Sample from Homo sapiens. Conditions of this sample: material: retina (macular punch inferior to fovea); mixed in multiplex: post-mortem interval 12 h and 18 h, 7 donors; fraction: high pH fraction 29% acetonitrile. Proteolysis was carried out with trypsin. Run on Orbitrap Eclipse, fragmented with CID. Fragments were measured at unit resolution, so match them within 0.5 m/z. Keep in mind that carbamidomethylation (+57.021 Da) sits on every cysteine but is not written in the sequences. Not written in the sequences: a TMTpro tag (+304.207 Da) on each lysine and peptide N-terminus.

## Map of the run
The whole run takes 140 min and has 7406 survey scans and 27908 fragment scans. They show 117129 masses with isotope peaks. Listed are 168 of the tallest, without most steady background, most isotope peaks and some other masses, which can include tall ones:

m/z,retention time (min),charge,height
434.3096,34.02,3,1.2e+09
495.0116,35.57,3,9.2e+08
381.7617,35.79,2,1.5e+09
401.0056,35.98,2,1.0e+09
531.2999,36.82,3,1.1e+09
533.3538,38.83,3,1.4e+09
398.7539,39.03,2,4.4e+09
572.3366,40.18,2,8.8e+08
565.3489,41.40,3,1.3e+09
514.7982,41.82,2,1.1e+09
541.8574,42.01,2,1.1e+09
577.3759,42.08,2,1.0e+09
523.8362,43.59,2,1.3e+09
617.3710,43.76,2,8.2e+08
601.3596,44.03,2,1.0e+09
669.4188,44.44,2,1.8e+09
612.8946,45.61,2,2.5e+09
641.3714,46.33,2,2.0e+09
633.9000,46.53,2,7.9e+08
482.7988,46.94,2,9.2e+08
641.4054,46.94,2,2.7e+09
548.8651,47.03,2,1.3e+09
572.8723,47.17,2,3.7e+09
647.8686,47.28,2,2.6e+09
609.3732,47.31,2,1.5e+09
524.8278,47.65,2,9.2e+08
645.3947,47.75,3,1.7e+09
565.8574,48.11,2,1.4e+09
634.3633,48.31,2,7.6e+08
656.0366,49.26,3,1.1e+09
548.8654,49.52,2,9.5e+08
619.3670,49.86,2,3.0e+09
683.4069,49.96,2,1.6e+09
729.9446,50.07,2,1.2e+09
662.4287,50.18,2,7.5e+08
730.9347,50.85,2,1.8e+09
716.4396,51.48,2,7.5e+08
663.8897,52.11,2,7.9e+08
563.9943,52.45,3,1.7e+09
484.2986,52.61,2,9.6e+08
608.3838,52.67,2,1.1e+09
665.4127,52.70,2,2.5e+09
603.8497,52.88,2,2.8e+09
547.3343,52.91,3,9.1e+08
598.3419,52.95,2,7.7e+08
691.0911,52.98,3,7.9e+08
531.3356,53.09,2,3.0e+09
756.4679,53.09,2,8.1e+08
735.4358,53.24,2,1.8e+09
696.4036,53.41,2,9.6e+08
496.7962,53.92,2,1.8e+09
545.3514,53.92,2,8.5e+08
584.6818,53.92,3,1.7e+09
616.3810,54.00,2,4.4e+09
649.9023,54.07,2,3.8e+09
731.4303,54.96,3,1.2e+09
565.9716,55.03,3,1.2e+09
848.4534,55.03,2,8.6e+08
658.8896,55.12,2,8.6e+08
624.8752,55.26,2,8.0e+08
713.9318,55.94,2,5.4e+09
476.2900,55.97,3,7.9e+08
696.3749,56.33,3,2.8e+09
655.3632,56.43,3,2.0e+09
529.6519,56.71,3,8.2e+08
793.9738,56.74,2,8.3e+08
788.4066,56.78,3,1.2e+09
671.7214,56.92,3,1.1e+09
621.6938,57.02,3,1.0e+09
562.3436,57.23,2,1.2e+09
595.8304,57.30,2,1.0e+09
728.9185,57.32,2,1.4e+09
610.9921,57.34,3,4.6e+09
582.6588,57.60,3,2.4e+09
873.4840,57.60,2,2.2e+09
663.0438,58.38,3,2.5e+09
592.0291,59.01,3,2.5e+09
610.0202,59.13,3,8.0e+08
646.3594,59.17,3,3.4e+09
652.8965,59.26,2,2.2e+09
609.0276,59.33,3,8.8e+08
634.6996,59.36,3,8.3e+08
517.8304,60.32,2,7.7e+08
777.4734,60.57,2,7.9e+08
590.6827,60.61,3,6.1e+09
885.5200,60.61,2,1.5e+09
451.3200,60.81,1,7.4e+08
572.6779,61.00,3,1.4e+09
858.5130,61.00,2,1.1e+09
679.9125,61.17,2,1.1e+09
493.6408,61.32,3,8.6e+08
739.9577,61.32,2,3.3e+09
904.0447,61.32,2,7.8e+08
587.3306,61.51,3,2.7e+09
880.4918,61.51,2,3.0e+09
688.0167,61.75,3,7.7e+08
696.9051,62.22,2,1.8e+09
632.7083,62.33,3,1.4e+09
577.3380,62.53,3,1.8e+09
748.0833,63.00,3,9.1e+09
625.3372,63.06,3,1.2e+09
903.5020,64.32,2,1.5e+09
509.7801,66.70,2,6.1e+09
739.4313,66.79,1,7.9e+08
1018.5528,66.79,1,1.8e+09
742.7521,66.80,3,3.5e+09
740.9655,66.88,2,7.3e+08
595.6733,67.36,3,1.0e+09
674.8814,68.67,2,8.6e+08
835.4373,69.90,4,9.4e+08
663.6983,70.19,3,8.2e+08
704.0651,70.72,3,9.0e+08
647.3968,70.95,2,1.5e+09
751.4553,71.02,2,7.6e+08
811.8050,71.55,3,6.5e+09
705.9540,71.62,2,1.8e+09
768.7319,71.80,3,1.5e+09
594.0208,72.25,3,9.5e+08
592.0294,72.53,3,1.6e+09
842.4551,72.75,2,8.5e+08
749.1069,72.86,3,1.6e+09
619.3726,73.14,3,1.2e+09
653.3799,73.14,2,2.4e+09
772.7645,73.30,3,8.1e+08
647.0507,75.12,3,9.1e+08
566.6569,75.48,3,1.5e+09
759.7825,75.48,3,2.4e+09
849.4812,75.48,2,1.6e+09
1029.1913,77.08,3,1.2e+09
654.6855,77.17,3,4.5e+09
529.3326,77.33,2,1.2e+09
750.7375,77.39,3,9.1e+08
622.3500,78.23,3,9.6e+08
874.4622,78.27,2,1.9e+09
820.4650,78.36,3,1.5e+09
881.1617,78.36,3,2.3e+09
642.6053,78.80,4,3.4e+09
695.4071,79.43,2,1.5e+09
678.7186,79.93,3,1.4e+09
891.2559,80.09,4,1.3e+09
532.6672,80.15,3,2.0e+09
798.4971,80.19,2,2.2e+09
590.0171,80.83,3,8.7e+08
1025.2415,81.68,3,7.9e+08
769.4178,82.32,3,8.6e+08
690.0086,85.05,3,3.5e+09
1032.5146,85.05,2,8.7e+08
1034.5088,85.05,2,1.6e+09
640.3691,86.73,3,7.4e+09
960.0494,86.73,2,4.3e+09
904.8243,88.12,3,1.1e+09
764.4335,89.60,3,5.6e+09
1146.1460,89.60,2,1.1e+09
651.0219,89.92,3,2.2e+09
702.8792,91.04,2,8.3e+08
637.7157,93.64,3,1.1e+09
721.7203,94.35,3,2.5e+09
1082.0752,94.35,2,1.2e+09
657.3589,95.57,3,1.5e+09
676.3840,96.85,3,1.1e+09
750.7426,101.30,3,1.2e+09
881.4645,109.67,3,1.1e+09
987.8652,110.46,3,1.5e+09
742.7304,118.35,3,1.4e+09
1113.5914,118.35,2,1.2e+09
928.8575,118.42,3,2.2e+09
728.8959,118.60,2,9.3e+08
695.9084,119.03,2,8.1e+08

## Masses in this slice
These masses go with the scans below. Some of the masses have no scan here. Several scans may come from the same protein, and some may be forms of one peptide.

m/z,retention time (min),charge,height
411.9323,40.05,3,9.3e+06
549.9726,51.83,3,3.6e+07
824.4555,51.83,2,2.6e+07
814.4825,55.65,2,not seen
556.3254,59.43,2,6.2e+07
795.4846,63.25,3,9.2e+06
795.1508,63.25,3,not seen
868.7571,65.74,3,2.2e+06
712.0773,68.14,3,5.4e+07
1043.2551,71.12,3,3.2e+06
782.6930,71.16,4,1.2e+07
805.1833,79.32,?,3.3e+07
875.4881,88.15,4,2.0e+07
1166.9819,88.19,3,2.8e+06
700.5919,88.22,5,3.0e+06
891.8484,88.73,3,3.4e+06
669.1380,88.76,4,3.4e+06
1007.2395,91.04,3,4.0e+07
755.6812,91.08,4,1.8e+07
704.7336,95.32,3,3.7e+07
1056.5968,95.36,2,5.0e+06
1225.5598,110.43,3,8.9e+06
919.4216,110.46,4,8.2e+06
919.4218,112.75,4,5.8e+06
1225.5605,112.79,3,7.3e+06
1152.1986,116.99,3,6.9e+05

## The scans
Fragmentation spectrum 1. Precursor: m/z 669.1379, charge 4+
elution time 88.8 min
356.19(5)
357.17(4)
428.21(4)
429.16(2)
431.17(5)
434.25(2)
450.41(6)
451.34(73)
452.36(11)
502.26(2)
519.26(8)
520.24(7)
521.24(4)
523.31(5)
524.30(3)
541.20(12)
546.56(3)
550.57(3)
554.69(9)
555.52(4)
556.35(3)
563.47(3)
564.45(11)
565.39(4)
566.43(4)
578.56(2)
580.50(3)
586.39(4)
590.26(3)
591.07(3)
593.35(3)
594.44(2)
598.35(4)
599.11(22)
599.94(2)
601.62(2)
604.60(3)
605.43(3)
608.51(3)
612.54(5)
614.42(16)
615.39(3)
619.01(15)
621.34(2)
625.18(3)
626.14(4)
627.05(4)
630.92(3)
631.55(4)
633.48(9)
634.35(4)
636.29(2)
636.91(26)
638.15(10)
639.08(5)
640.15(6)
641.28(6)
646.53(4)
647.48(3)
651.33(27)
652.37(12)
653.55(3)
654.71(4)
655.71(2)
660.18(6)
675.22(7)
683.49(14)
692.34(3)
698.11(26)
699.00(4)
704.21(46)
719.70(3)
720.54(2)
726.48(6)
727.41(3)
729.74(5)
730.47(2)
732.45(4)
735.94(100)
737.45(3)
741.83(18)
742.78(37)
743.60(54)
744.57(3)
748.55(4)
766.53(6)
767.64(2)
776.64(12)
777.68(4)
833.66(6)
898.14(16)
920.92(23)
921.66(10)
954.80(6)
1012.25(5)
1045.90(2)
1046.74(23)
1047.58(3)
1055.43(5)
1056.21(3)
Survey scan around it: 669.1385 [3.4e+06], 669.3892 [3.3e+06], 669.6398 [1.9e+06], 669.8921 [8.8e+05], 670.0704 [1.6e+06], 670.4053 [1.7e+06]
Peptide: EKEISGLWNELDSLK - 99%
Fragment ions: y(1) 451.34, y(2) 564.45, y(3) 651.33, y(4) 766.53, b(7)++ 683.49, b(8)++ 776.64, b(10)++ 898.14, y(3)-H2O 633.48, b(13)-H2O++ 1046.74, y(1) 13C 452.36, y(2) 13C 565.39, y(3)-H2O 13C 634.35, y(3) 13C 652.37, y(4) 13C 767.64

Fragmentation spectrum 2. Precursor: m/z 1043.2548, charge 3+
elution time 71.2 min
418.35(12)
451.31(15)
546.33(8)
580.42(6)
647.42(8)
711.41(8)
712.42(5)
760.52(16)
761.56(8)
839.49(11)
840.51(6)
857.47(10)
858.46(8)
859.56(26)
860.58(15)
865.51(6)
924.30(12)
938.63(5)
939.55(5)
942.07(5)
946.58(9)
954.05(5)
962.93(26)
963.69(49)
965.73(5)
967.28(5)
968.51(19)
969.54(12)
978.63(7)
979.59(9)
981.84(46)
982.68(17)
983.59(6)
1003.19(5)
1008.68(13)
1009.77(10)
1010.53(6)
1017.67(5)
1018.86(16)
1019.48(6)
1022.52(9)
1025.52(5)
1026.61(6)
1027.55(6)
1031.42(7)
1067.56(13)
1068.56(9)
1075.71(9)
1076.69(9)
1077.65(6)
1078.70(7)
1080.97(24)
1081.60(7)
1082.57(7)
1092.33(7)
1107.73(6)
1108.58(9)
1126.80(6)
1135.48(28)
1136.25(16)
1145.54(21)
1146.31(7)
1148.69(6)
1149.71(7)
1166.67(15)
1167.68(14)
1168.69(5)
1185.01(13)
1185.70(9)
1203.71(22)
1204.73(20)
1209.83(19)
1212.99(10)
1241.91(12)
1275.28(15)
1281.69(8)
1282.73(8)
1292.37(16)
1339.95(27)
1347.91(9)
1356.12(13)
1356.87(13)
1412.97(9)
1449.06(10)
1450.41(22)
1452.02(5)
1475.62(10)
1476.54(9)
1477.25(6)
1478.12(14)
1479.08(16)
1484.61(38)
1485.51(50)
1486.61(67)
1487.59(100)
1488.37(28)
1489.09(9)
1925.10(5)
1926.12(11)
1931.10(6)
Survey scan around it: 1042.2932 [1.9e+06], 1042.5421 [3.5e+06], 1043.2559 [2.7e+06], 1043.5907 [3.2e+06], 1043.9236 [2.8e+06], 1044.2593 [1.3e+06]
Peptide: LQTLVSEQPNKDVVEQMEK - 99%
Fragment ions: y(1) 451.31, y(2) 580.42, y(3) 711.41, y(4) 839.49, y(5) 968.51, y(6) 1067.56, y(7) 1166.67, y(8) 1281.69, y(9)++ 857.47, y(11) 1925.10, y(11)++ 962.93, y(15)++ 1185.01, y(18)++ 1356.12, b(1) 418.35, b(2) 546.33, b(3) 647.42, b(4) 760.52, b(5) 859.56, b(6) 946.58, b(7) 1075.71, b(8) 1203.71, b(11)++ 924.30, b(12)++ 981.84, b(14)++ 1080.97, b(15)++ 1145.54, y(7)-H2O 1148.69, y(7)-NH3 1149.71, y(11)-H2O++ 954.05, b(8)-H2O 1185.70, b(9)-H2O or y(17)-H2O++ 1282.73, b(4) 13C 761.56, y(4) 13C 840.51, b(5) 13C 860.58, y(5) 13C 969.54, y(6) 13C 1068.56, b(8) 13C 1204.73

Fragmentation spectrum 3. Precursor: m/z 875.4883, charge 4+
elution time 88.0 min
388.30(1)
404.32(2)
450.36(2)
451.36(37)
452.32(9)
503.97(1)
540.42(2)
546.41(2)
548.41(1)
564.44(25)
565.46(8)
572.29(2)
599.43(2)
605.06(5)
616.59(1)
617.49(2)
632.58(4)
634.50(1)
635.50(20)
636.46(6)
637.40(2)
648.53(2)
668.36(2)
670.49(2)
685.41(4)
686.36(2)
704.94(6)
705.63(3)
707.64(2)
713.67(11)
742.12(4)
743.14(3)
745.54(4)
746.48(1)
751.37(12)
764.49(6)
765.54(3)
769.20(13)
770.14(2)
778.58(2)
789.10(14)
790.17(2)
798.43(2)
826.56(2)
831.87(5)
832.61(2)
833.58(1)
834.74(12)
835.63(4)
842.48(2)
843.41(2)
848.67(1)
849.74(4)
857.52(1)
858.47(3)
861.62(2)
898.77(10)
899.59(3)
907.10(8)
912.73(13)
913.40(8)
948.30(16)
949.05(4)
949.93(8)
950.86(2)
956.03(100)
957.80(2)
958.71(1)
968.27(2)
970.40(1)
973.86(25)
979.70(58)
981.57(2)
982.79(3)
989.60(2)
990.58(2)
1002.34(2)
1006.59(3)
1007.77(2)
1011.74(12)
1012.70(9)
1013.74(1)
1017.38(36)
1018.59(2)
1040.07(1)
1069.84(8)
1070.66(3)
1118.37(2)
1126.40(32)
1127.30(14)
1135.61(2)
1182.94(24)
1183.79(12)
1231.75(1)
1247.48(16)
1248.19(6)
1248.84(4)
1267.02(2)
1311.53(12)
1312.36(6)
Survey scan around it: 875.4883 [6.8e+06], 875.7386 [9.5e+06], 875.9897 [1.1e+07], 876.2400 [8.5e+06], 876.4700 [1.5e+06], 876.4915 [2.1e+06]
Peptide: VNKEESLQMQVQDILEQNEALK - 99%
Fragment ions: y(1) 451.36, y(2) 564.44, y(3) 635.50, y(4) 764.49, y(6) 1006.59, y(7) 1135.61, y(8) 1248.84, b(4)++ 540.42, b(5)++ 605.06, b(6)++ 648.53, b(7)++ 704.94, b(8)++ 769.20, b(9)++ 834.74, b(10)++ 898.77, b(11)++ 948.30, b(13)++ 1069.84, b(14)++ 1126.40, b(15)++ 1182.94, b(16)++ 1247.48, b(17)++ 1311.53, y(1) 13C 452.32, y(2) 13C 565.46, y(3) 13C 636.46, y(4) 13C 765.54, y(6) 13C 1007.77

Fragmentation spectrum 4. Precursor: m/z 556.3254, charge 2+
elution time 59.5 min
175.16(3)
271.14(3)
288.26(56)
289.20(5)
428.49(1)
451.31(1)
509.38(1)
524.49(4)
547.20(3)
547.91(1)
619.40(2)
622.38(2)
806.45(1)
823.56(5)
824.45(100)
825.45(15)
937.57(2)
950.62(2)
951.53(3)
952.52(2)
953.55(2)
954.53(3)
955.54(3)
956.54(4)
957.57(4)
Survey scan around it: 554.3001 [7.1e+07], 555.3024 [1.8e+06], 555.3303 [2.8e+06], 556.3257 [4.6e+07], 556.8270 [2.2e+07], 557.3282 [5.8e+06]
Peptide: GFLSDLR - 95%
Fragment ions: y(1) 175.16, y(2) 288.26, b(2) 509.38, b(3) 622.38, b(5) 824.45, b(6) 937.57, y(2)-NH3 271.14, b(5)-H2O 806.45, b(5) 13C 825.45

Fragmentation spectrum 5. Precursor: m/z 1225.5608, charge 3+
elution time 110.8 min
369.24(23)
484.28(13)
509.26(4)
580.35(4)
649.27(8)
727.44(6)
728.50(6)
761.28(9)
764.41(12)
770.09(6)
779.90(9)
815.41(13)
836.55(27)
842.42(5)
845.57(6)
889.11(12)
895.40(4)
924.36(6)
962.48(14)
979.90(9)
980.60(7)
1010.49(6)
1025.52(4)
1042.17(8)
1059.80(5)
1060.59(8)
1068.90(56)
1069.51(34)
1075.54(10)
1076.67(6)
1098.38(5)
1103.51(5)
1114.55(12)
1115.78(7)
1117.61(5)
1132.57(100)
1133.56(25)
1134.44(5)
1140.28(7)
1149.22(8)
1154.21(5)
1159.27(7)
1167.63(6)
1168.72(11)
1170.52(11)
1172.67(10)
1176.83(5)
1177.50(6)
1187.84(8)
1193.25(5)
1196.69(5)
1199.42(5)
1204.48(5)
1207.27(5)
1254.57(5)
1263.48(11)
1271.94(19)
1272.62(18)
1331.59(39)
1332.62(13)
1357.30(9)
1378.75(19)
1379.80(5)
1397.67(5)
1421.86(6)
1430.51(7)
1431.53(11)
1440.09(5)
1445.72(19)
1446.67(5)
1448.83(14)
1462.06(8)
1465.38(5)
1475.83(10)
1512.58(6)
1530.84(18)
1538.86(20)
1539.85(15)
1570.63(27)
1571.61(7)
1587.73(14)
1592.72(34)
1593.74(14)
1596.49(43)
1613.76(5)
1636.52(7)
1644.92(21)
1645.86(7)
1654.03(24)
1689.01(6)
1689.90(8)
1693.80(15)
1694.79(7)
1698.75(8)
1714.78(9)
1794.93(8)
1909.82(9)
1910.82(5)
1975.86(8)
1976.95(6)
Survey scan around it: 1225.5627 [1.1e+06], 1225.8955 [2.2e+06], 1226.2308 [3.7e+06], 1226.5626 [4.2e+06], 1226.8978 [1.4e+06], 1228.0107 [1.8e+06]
Peptide: GFAFDCDDVNFTTDNLCFVGLM(ox)SMIDPPR - 98%
Fragment ions: y(3) 369.24, y(4) 484.28, y(7) 815.41, y(8) 962.48, y(9) 1075.54, y(10) 1132.57, y(12) 1378.75, y(13) 1538.86, y(13)++ 770.09, y(18)++ 1042.17, y(20)++ 1172.67, b(2) 509.26, b(4) 727.44, b(5) 842.42, b(7) 1117.61, b(9) 1331.59, b(10) 1445.72, b(11) 1592.72, b(12) 1693.80, b(13) 1794.93, b(14) 1909.82, b(16)++ 1068.90, b(17)++ 1149.22, b(19)++ 1271.94, b(21)++ 1357.30, b(25)++ 1596.49, b(26)++ 1654.03, y(10)-H2O 1114.55, b(22)-H2O++ 1421.86, b(24)-H2O++ 1530.84, b(26)-H2O++ 1644.92, y(9) 13C 1076.67, y(10) 13C 1133.56, b(9) 13C 1332.62, y(12) 13C 1379.80, b(10) 13C 1446.67, b(11) 13C 1593.74, b(12) 13C 1694.79, b(14) 13C 1910.82

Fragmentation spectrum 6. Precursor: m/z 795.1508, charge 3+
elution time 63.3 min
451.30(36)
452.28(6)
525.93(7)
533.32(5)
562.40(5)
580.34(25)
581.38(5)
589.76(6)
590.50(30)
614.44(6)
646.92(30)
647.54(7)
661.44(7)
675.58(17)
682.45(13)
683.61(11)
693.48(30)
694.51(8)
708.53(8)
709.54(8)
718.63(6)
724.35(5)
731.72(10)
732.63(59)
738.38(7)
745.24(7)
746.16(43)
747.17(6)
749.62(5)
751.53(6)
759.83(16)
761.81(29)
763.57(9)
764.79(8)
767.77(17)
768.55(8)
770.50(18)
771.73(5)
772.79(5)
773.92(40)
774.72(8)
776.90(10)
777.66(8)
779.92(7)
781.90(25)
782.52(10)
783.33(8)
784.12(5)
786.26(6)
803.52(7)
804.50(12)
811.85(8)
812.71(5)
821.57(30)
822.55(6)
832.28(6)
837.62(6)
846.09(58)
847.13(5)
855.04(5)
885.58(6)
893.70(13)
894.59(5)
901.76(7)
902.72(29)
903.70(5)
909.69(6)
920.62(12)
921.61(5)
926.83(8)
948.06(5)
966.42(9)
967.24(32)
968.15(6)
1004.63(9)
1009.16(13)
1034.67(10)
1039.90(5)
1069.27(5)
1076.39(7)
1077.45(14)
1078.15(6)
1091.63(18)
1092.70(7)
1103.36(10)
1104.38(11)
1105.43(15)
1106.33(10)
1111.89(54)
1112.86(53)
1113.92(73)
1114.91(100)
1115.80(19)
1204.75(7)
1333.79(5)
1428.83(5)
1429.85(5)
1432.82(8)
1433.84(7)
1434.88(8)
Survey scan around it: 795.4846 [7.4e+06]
Peptide: ALKEEIGNVQLEK - 99%
Fragment ions: y(1) 451.30, y(2) 580.34, y(3) 693.48, y(4) 821.57, y(5) 920.62, y(6) 1034.67, y(7) 1091.63, y(8) 1204.75, y(9) 1333.79, y(11)++ 948.06, y(12)++ 1004.63, b(5)++ 590.50, b(6)++ 646.92, b(7)++ 675.58, b(8)++ 732.63, b(9)++ 781.90, b(10)++ 846.09, b(11)++ 902.72, b(12)++ 967.24, y(2)-H2O 562.40, y(4)-H2O 803.52, y(4)-NH3 804.50, b(11)-H2O++ or a(3) 893.70, y(1) 13C 452.28, y(2) 13C 581.38, y(3) 13C 694.51, y(4) 13C 822.55, y(7) 13C 1092.70

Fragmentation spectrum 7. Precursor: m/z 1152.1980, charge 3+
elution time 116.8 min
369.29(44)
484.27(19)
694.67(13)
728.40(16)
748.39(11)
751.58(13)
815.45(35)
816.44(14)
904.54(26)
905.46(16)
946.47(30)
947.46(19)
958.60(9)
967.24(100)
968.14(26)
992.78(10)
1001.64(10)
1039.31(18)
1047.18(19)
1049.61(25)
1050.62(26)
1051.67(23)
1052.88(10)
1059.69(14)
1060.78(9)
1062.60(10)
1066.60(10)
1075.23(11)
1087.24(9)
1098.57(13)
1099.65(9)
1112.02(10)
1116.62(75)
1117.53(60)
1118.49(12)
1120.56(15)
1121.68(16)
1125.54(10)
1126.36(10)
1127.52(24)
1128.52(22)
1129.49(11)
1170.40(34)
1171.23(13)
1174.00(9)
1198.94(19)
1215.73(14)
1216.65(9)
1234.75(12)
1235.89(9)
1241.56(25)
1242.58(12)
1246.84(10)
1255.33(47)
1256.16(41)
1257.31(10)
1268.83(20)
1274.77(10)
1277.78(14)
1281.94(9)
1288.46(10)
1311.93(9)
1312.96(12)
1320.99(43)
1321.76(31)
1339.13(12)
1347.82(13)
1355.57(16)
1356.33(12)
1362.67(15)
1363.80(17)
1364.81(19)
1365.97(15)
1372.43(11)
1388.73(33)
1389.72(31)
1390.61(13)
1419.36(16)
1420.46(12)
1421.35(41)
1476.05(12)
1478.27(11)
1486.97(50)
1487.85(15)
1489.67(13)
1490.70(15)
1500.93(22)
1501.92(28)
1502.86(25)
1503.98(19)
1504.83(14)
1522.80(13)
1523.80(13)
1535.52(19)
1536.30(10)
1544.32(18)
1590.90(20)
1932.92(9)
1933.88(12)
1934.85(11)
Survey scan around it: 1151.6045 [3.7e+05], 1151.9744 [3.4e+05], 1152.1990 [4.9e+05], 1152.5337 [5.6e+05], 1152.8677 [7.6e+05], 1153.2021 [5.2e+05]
Compared with scan 5, the neutral mass is about 220.09 Da lighter. Recurring here: scan 5's y(3), y(4) and y(7).
Peptide: AFDCDDVNFTTDNLCFVGLMSMIDPPR - 99%
Fragment ions: y(3) 369.29, y(4) 484.27, y(6) 728.40, y(7) 815.45, y(8) 946.47, y(9) 1059.69, y(10) 1116.62, y(11) 1215.73, y(12) 1362.67, y(13) 1522.80, b(7) 1127.52, b(8) 1241.56, b(9) 1388.73, b(10) 1489.67, b(14) 1932.92, b(14)++ 967.24, b(15)++ 1047.18, b(16)++ 1120.56, b(17)++ 1170.40, b(19)++ 1255.33, b(20)++ 1320.99, y(10)-H2O or y(19)-H2O++ 1098.57, y(7) 13C 816.44, y(8) 13C 947.46, y(9) 13C 1060.78, y(10) 13C 1117.53, y(11) 13C 1216.65, b(8) 13C 1242.58, b(9) 13C 1389.72, b(10) 13C 1490.70, y(13) 13C 1523.80, b(14) 13C 1933.88

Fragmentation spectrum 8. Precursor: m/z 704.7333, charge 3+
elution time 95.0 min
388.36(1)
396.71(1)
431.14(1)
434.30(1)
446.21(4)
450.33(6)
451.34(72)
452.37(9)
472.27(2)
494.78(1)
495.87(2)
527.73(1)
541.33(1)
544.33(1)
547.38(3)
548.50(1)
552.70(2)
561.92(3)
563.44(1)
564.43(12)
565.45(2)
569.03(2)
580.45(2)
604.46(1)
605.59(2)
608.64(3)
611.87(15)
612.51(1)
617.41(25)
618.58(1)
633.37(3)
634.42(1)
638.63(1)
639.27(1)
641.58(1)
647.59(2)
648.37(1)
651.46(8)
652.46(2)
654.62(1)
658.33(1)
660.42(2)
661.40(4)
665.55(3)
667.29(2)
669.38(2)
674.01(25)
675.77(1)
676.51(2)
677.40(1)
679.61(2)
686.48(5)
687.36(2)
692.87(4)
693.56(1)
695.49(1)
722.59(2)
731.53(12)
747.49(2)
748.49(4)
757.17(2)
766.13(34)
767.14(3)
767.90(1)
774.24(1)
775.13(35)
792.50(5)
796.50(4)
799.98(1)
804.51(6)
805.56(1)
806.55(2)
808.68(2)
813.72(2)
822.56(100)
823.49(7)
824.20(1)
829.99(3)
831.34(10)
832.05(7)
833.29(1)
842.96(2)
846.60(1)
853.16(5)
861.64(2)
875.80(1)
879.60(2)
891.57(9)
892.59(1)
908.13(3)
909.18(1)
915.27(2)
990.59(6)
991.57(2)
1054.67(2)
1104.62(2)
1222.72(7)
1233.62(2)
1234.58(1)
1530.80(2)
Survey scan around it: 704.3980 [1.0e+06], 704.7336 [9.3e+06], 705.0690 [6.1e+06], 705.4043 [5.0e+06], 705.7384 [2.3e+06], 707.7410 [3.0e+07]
Against scan 1, the neutral mass is about 561.34 Da lighter. The peaks in common include that scan's y(1), y(2) and y(3). Moved by the same mass, divided by the ion's charge: scan 1's b(10)++ to 617.41 (b(8)++ here).
Peptide: EISGLWNELDSLK - 99%
Fragment ions: y(1) 451.34, y(2) 564.43, y(3) 651.46, y(5) 879.60, y(7)++ 561.92, b(5) 804.51, b(6) 990.59, b(8) 1233.62, b(8)++ 617.41, b(9)++ 674.01, b(10)++ 731.53, b(11)++ 775.13, y(3)-H2O 633.37, y(4)-H2O 748.49, b(10)-H2O++ 722.59, b(11)-H2O++ 766.13, b(12)-H2O++ 822.56, b(12)++ or y(12)-H2O++ 831.34, y(1) 13C 452.37, y(2) 13C 565.45, y(3) 13C 652.46, b(5) 13C 805.56, b(8) 13C 1234.58

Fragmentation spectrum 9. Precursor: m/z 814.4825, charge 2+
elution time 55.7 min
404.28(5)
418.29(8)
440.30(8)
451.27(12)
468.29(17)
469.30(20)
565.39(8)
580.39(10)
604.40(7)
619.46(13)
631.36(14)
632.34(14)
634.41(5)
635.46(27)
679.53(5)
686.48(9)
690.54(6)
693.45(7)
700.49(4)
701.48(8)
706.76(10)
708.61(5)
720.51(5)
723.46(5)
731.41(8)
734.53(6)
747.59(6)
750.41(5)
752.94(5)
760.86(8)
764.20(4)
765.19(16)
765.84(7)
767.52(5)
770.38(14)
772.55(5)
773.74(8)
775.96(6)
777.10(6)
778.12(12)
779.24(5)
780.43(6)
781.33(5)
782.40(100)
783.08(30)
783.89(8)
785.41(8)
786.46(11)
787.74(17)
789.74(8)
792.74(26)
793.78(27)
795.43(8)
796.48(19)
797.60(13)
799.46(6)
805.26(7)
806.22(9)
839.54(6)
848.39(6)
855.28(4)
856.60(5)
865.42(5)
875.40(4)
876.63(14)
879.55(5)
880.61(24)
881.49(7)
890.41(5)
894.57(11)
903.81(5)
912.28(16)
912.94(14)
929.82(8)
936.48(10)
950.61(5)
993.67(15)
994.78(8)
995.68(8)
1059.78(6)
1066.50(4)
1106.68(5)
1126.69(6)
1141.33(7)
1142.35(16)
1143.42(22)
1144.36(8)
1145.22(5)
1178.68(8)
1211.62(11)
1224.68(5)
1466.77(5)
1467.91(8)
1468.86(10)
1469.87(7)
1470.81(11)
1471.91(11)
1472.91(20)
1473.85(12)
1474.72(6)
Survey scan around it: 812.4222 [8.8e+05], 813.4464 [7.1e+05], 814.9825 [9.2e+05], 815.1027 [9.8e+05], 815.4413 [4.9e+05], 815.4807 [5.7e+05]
Peptide: VETLM(ox)VPSK - 90%
Fragment ions: y(1) 451.27, y(3) 635.46, y(4) 734.53, y(8) 1224.68, b(1) 404.28, b(3) 634.41, b(4) 747.59, b(5) 894.57, b(6) 993.67

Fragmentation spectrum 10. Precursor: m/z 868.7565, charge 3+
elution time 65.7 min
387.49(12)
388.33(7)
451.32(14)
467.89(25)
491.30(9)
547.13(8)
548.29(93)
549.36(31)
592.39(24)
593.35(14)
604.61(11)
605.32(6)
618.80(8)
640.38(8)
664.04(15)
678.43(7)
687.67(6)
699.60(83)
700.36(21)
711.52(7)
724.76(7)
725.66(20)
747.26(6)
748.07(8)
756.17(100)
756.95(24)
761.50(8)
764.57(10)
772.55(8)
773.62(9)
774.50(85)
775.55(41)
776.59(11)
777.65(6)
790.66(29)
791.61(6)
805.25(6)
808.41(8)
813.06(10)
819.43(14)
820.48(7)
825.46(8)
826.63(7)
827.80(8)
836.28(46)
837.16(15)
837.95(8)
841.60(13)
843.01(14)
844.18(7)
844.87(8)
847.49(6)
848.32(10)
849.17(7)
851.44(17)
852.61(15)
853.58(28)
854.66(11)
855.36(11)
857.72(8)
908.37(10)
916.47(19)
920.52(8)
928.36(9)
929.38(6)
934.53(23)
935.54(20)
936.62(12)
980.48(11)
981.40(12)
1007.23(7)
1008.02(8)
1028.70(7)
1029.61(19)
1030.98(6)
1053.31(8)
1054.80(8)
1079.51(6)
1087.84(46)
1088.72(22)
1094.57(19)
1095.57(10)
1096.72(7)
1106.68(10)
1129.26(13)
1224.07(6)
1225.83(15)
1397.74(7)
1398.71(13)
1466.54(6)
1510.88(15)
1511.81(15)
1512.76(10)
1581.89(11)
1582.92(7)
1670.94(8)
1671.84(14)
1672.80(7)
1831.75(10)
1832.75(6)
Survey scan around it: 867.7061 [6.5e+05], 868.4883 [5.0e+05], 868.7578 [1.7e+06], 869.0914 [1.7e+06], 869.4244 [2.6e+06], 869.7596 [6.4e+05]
Peptide: WTPYQGCEALCCPEPK - 99%
Fragment ions: y(1) 451.32, y(2) 548.29, y(4) 774.50, y(5) 934.53, y(5)++ 467.89, y(6) 1094.57, y(7)++ 604.61, y(11)++ 813.06, y(14)++ 1007.23, b(1) 491.30, b(2) 592.39, b(5) 980.48, b(8)++ 664.04, b(9) 1397.74, b(9)++ 699.60, b(10) 1510.88, b(10)++ 756.17, b(11) 1670.94, b(11)++ 836.28, y(2) 13C 549.36, y(4) 13C 775.55, y(6) 13C 1095.57, b(10) 13C 1511.81

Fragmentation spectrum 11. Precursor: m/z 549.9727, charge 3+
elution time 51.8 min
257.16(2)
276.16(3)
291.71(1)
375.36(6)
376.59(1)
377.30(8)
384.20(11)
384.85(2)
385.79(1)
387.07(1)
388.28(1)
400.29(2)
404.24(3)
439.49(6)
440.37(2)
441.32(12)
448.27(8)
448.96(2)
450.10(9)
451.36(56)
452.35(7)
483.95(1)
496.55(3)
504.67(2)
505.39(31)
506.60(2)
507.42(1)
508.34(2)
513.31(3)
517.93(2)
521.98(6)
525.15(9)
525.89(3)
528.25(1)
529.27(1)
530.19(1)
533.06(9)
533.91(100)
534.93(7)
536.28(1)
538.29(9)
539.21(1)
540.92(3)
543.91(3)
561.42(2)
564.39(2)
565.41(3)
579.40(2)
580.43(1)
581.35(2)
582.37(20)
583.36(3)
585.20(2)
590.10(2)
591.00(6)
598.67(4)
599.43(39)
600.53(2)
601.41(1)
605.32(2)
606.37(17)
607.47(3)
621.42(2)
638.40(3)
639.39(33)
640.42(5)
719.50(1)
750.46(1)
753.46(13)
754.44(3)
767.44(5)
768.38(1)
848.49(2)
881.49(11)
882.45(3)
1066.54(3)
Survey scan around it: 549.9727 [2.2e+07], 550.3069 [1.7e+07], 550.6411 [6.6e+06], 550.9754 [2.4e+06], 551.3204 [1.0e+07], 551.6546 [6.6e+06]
Peptide: N(deam)SVFQQGMK - 98%
Fragment ions: y(1) 451.36, y(2) 582.37, y(3) 639.39, y(4) 767.44, y(4)++ 384.20, y(5)++ 448.27, y(6)++ 521.98, b(3) 606.37, b(4) 753.46, b(4)++ 377.30, b(5) 881.49, b(5)++ 441.32, b(6)++ 505.39, b(7) 1066.54, b(7)++ 533.91, b(8)++ 599.43, y(2)-NH3 565.41, y(3)-H2O 621.42, b(7)-H2O++ or b(7)-NH3++ 525.15, y(1) 13C 452.35, y(2) 13C 583.36, b(3) 13C 607.47, y(3) 13C 640.42, b(4) 13C 754.44, y(4) 13C 768.38, b(5) 13C 882.45

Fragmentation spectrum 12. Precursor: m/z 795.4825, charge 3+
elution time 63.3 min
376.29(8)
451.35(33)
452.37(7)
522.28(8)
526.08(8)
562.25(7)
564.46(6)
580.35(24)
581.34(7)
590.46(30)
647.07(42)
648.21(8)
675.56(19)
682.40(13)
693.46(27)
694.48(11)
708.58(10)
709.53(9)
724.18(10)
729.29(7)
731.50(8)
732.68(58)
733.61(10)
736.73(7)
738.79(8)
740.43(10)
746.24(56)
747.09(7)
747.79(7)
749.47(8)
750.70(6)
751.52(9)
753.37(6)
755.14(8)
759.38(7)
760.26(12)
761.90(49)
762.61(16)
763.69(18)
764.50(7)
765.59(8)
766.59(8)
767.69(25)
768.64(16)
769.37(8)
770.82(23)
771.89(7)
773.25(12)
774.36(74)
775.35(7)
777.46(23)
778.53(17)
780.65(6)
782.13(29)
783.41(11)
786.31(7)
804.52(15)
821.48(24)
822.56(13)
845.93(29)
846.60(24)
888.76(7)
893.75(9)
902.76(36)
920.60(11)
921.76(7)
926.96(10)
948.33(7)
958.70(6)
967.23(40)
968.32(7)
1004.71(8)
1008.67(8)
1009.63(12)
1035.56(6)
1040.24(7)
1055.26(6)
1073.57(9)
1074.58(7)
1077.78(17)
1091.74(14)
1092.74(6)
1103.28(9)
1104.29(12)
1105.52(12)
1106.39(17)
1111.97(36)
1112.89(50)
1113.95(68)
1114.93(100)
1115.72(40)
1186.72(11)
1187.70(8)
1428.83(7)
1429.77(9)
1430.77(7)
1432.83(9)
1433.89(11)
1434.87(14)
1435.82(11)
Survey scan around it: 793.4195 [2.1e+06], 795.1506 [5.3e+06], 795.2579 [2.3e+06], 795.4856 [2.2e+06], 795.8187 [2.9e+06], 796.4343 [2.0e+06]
Peptide: ALKEEIGNVQLEK picked at isotope +1 - 90%
Fragment ions: y(1) 451.35, y(2) 580.35, y(3) 693.46, y(4) 821.48, y(5) 920.60, y(7) 1091.74, y(11)++ 948.33, y(12)++ 1004.71, b(1) 376.29, b(4)++ 526.08, b(5)++ 590.46, b(6)++ 647.07, b(7)++ 675.56, b(8)++ 732.68, b(9)++ 782.13, b(10)++ 845.93, b(11)++ 902.76, b(12)++ 967.23, y(2)-H2O 562.25, y(4)-NH3 804.52, b(11)-H2O++ or a(3) 893.75, y(1) 13C 452.37, y(2) 13C 581.34, y(3) 13C 694.48, y(4) 13C 822.56, y(7) 13C 1092.74

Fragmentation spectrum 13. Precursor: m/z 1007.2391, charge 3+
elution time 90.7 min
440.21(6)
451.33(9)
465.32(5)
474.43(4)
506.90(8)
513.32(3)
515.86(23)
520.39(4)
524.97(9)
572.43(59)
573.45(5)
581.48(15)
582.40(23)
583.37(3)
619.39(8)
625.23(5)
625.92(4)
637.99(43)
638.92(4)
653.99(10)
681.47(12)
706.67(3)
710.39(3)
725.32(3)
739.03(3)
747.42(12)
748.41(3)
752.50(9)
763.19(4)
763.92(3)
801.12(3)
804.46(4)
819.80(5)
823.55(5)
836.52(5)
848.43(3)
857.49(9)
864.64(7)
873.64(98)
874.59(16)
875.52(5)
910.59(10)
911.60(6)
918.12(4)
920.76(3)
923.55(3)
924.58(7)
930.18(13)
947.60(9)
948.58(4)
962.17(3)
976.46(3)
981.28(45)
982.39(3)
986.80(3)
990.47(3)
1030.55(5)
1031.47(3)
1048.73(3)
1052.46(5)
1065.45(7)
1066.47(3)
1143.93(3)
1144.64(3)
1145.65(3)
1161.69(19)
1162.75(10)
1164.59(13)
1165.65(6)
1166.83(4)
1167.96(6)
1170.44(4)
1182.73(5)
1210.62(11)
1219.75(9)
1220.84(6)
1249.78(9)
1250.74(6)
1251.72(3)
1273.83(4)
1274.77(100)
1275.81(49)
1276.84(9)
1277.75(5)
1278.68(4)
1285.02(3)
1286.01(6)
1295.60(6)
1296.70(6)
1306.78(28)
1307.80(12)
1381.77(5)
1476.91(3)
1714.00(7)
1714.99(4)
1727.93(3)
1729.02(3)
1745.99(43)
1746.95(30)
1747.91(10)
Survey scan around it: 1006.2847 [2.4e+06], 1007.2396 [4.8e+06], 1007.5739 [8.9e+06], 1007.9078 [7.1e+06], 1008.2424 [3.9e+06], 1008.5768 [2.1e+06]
Peptide: TGGVQTVTLIPGDGIGPEISAAVMK - 99%
Fragment ions: y(1) 451.33, y(2) 582.40, y(3) 681.47, y(4) 752.50, y(5) 823.55, y(6) 910.59, y(9) 1249.78, y(10) 1306.78, y(10)++ 653.99, y(12) 1476.91, y(12)++ 739.03, y(15) 1745.99, y(15)++ 873.64, y(16)++ 930.18, y(17)++ 986.80, b(3) 520.39, b(4) 619.39, b(5) 747.42, b(7) 947.60, b(8) 1048.73, b(8)++ 524.97, b(9) 1161.69, b(9)++ 581.48, b(10) 1274.77, b(10)++ 637.99, b(14)++ 801.12, b(15) 1714.00, b(15)++ 857.49, b(23)++ 1219.75, y(15)-H2O 1727.93, b(9)-NH3 1144.64, b(23)-H2O++ 1210.62, y(2) 13C 583.37, b(5) 13C 748.41, y(6) 13C 911.60, b(7) 13C 948.58, b(9)-NH3 13C 1145.65, b(9) 13C 1162.75, b(10) 13C 1275.81, b(15) 13C 1714.99, y(15)-H2O 13C 1729.02, y(15) 13C 1746.95

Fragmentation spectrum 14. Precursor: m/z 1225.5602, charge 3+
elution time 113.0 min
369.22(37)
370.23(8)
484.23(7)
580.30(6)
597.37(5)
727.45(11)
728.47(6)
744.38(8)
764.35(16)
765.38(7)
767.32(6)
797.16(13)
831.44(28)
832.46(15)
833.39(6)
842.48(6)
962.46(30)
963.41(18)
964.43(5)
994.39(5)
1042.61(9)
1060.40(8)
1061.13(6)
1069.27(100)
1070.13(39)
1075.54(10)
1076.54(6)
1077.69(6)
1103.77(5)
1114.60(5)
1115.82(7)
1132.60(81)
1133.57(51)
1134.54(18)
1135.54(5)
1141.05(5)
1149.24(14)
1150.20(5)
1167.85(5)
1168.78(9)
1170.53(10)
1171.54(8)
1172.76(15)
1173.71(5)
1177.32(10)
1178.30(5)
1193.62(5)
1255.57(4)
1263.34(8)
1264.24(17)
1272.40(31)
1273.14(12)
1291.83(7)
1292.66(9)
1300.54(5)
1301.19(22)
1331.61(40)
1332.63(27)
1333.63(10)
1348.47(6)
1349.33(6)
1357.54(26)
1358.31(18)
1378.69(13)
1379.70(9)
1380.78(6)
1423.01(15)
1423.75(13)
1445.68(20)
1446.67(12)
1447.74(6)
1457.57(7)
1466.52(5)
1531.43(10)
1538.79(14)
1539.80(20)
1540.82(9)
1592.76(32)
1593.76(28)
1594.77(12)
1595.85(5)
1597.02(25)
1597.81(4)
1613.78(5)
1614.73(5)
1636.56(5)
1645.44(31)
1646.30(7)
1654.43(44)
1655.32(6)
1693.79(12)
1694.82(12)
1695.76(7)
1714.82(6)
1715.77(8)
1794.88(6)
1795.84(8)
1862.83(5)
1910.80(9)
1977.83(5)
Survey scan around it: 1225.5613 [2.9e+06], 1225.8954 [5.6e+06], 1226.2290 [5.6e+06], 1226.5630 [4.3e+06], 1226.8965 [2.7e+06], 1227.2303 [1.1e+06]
The same precursor as scan 5, but 2 min later. A modification may sit on another residue here, which would move the fragments between the two sites. Recurring here: that scan's y(3), y(4), y(8), y(9), y(10), y(12), y(13) and y(20)++.
Peptide: GFAFDCDDVNFTTDNLCFVGLMSM(ox)IDPPR - 98%
Fragment ions: y(3) 369.22, y(4) 484.23, y(5) 597.37, y(6) 744.38, y(7) 831.44, y(8) 962.46, y(9) 1075.54, y(10) 1132.60, y(12) 1378.69, y(13) 1538.79, y(19)++ 1115.82, y(20)++ 1172.76, b(4) 727.45, b(5) 842.48, b(9) 1331.61, b(10) 1445.68, b(11) 1592.76, b(12) 1693.79, b(13) 1794.88, b(16)++ 1069.27, b(17)++ 1149.24, b(19)++ 1272.40, b(20)++ 1300.54, b(21)++ 1357.54, b(22)++ 1423.01, y(10)-H2O 1114.60, b(19)-H2O++ 1263.34, y(3) 13C 370.23, b(4) 13C 728.47, y(7) 13C 832.46, y(8) 13C 963.41, y(9) 13C 1076.54, y(10) 13C 1133.57, b(9) 13C 1332.63, y(12) 13C 1379.70, b(10) 13C 1446.67, b(11) 13C 1593.76, b(12) 13C 1694.82, b(13) 13C 1795.84

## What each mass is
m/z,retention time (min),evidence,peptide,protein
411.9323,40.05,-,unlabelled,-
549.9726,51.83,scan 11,N(deam)SVFQQGMK,ATP1A3 (or a close relative)
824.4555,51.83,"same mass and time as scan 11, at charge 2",N(deam)SVFQQGMK,ATP1A3 (or a close relative)
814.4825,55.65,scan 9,VETLM(ox)VPSK,KTN1
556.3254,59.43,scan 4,GFLSDLR,NIF3L1
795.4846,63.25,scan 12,ALKEEIGNVQLEK picked at isotope +1,KTN1
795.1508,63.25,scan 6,ALKEEIGNVQLEK,KTN1
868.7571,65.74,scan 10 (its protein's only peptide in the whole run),WTPYQGCEALCCPEPK,C4BPA (rests on one peptide)
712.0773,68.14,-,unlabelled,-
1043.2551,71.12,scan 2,LQTLVSEQPNKDVVEQMEK,KTN1
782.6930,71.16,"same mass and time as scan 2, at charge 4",LQTLVSEQPNKDVVEQMEK,KTN1
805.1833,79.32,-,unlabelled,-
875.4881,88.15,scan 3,VNKEESLQMQVQDILEQNEALK,KTN1
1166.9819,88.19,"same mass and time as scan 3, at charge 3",VNKEESLQMQVQDILEQNEALK,KTN1
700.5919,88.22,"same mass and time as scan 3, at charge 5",VNKEESLQMQVQDILEQNEALK,KTN1
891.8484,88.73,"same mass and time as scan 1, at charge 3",EKEISGLWNELDSLK,KTN1
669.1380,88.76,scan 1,EKEISGLWNELDSLK,KTN1
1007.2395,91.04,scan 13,TGGVQTVTLIPGDGIGPEISAAVMK,IDH3A
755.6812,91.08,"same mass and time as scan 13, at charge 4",TGGVQTVTLIPGDGIGPEISAAVMK,IDH3A
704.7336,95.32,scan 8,EISGLWNELDSLK,KTN1
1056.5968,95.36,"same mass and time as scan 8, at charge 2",EISGLWNELDSLK,KTN1
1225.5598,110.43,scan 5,GFAFDCDDVNFTTDNLCFVGLM(ox)SMIDPPR,ATP1A3
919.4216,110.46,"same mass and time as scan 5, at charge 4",GFAFDCDDVNFTTDNLCFVGLM(ox)SMIDPPR,ATP1A3
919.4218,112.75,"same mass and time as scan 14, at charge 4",GFAFDCDDVNFTTDNLCFVGLMSM(ox)IDPPR,ATP1A3
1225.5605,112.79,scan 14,GFAFDCDDVNFTTDNLCFVGLMSM(ox)IDPPR,ATP1A3
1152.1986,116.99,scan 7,AFDCDDVNFTTDNLCFVGLMSMIDPPR,ATP1A3

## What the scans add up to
- Scans 1, 2, 3, 6, 8, 9 and 12: 6 peptides of Kinectin (KTN1, Q86UP2). These scans cover residues 181-189, 561-582, 717-735, 840-852 and 1005-1019 of its 1357 residues.
- Scans 5, 7, 11 and 14: 3 peptides of Sodium/potassium-transporting ATPase subunit alpha-3 (ATP1A3, P13637). These scans cover residues 558-586 and 932-940 of its 1013 residues. 1 of the peptides could also come from a close relative.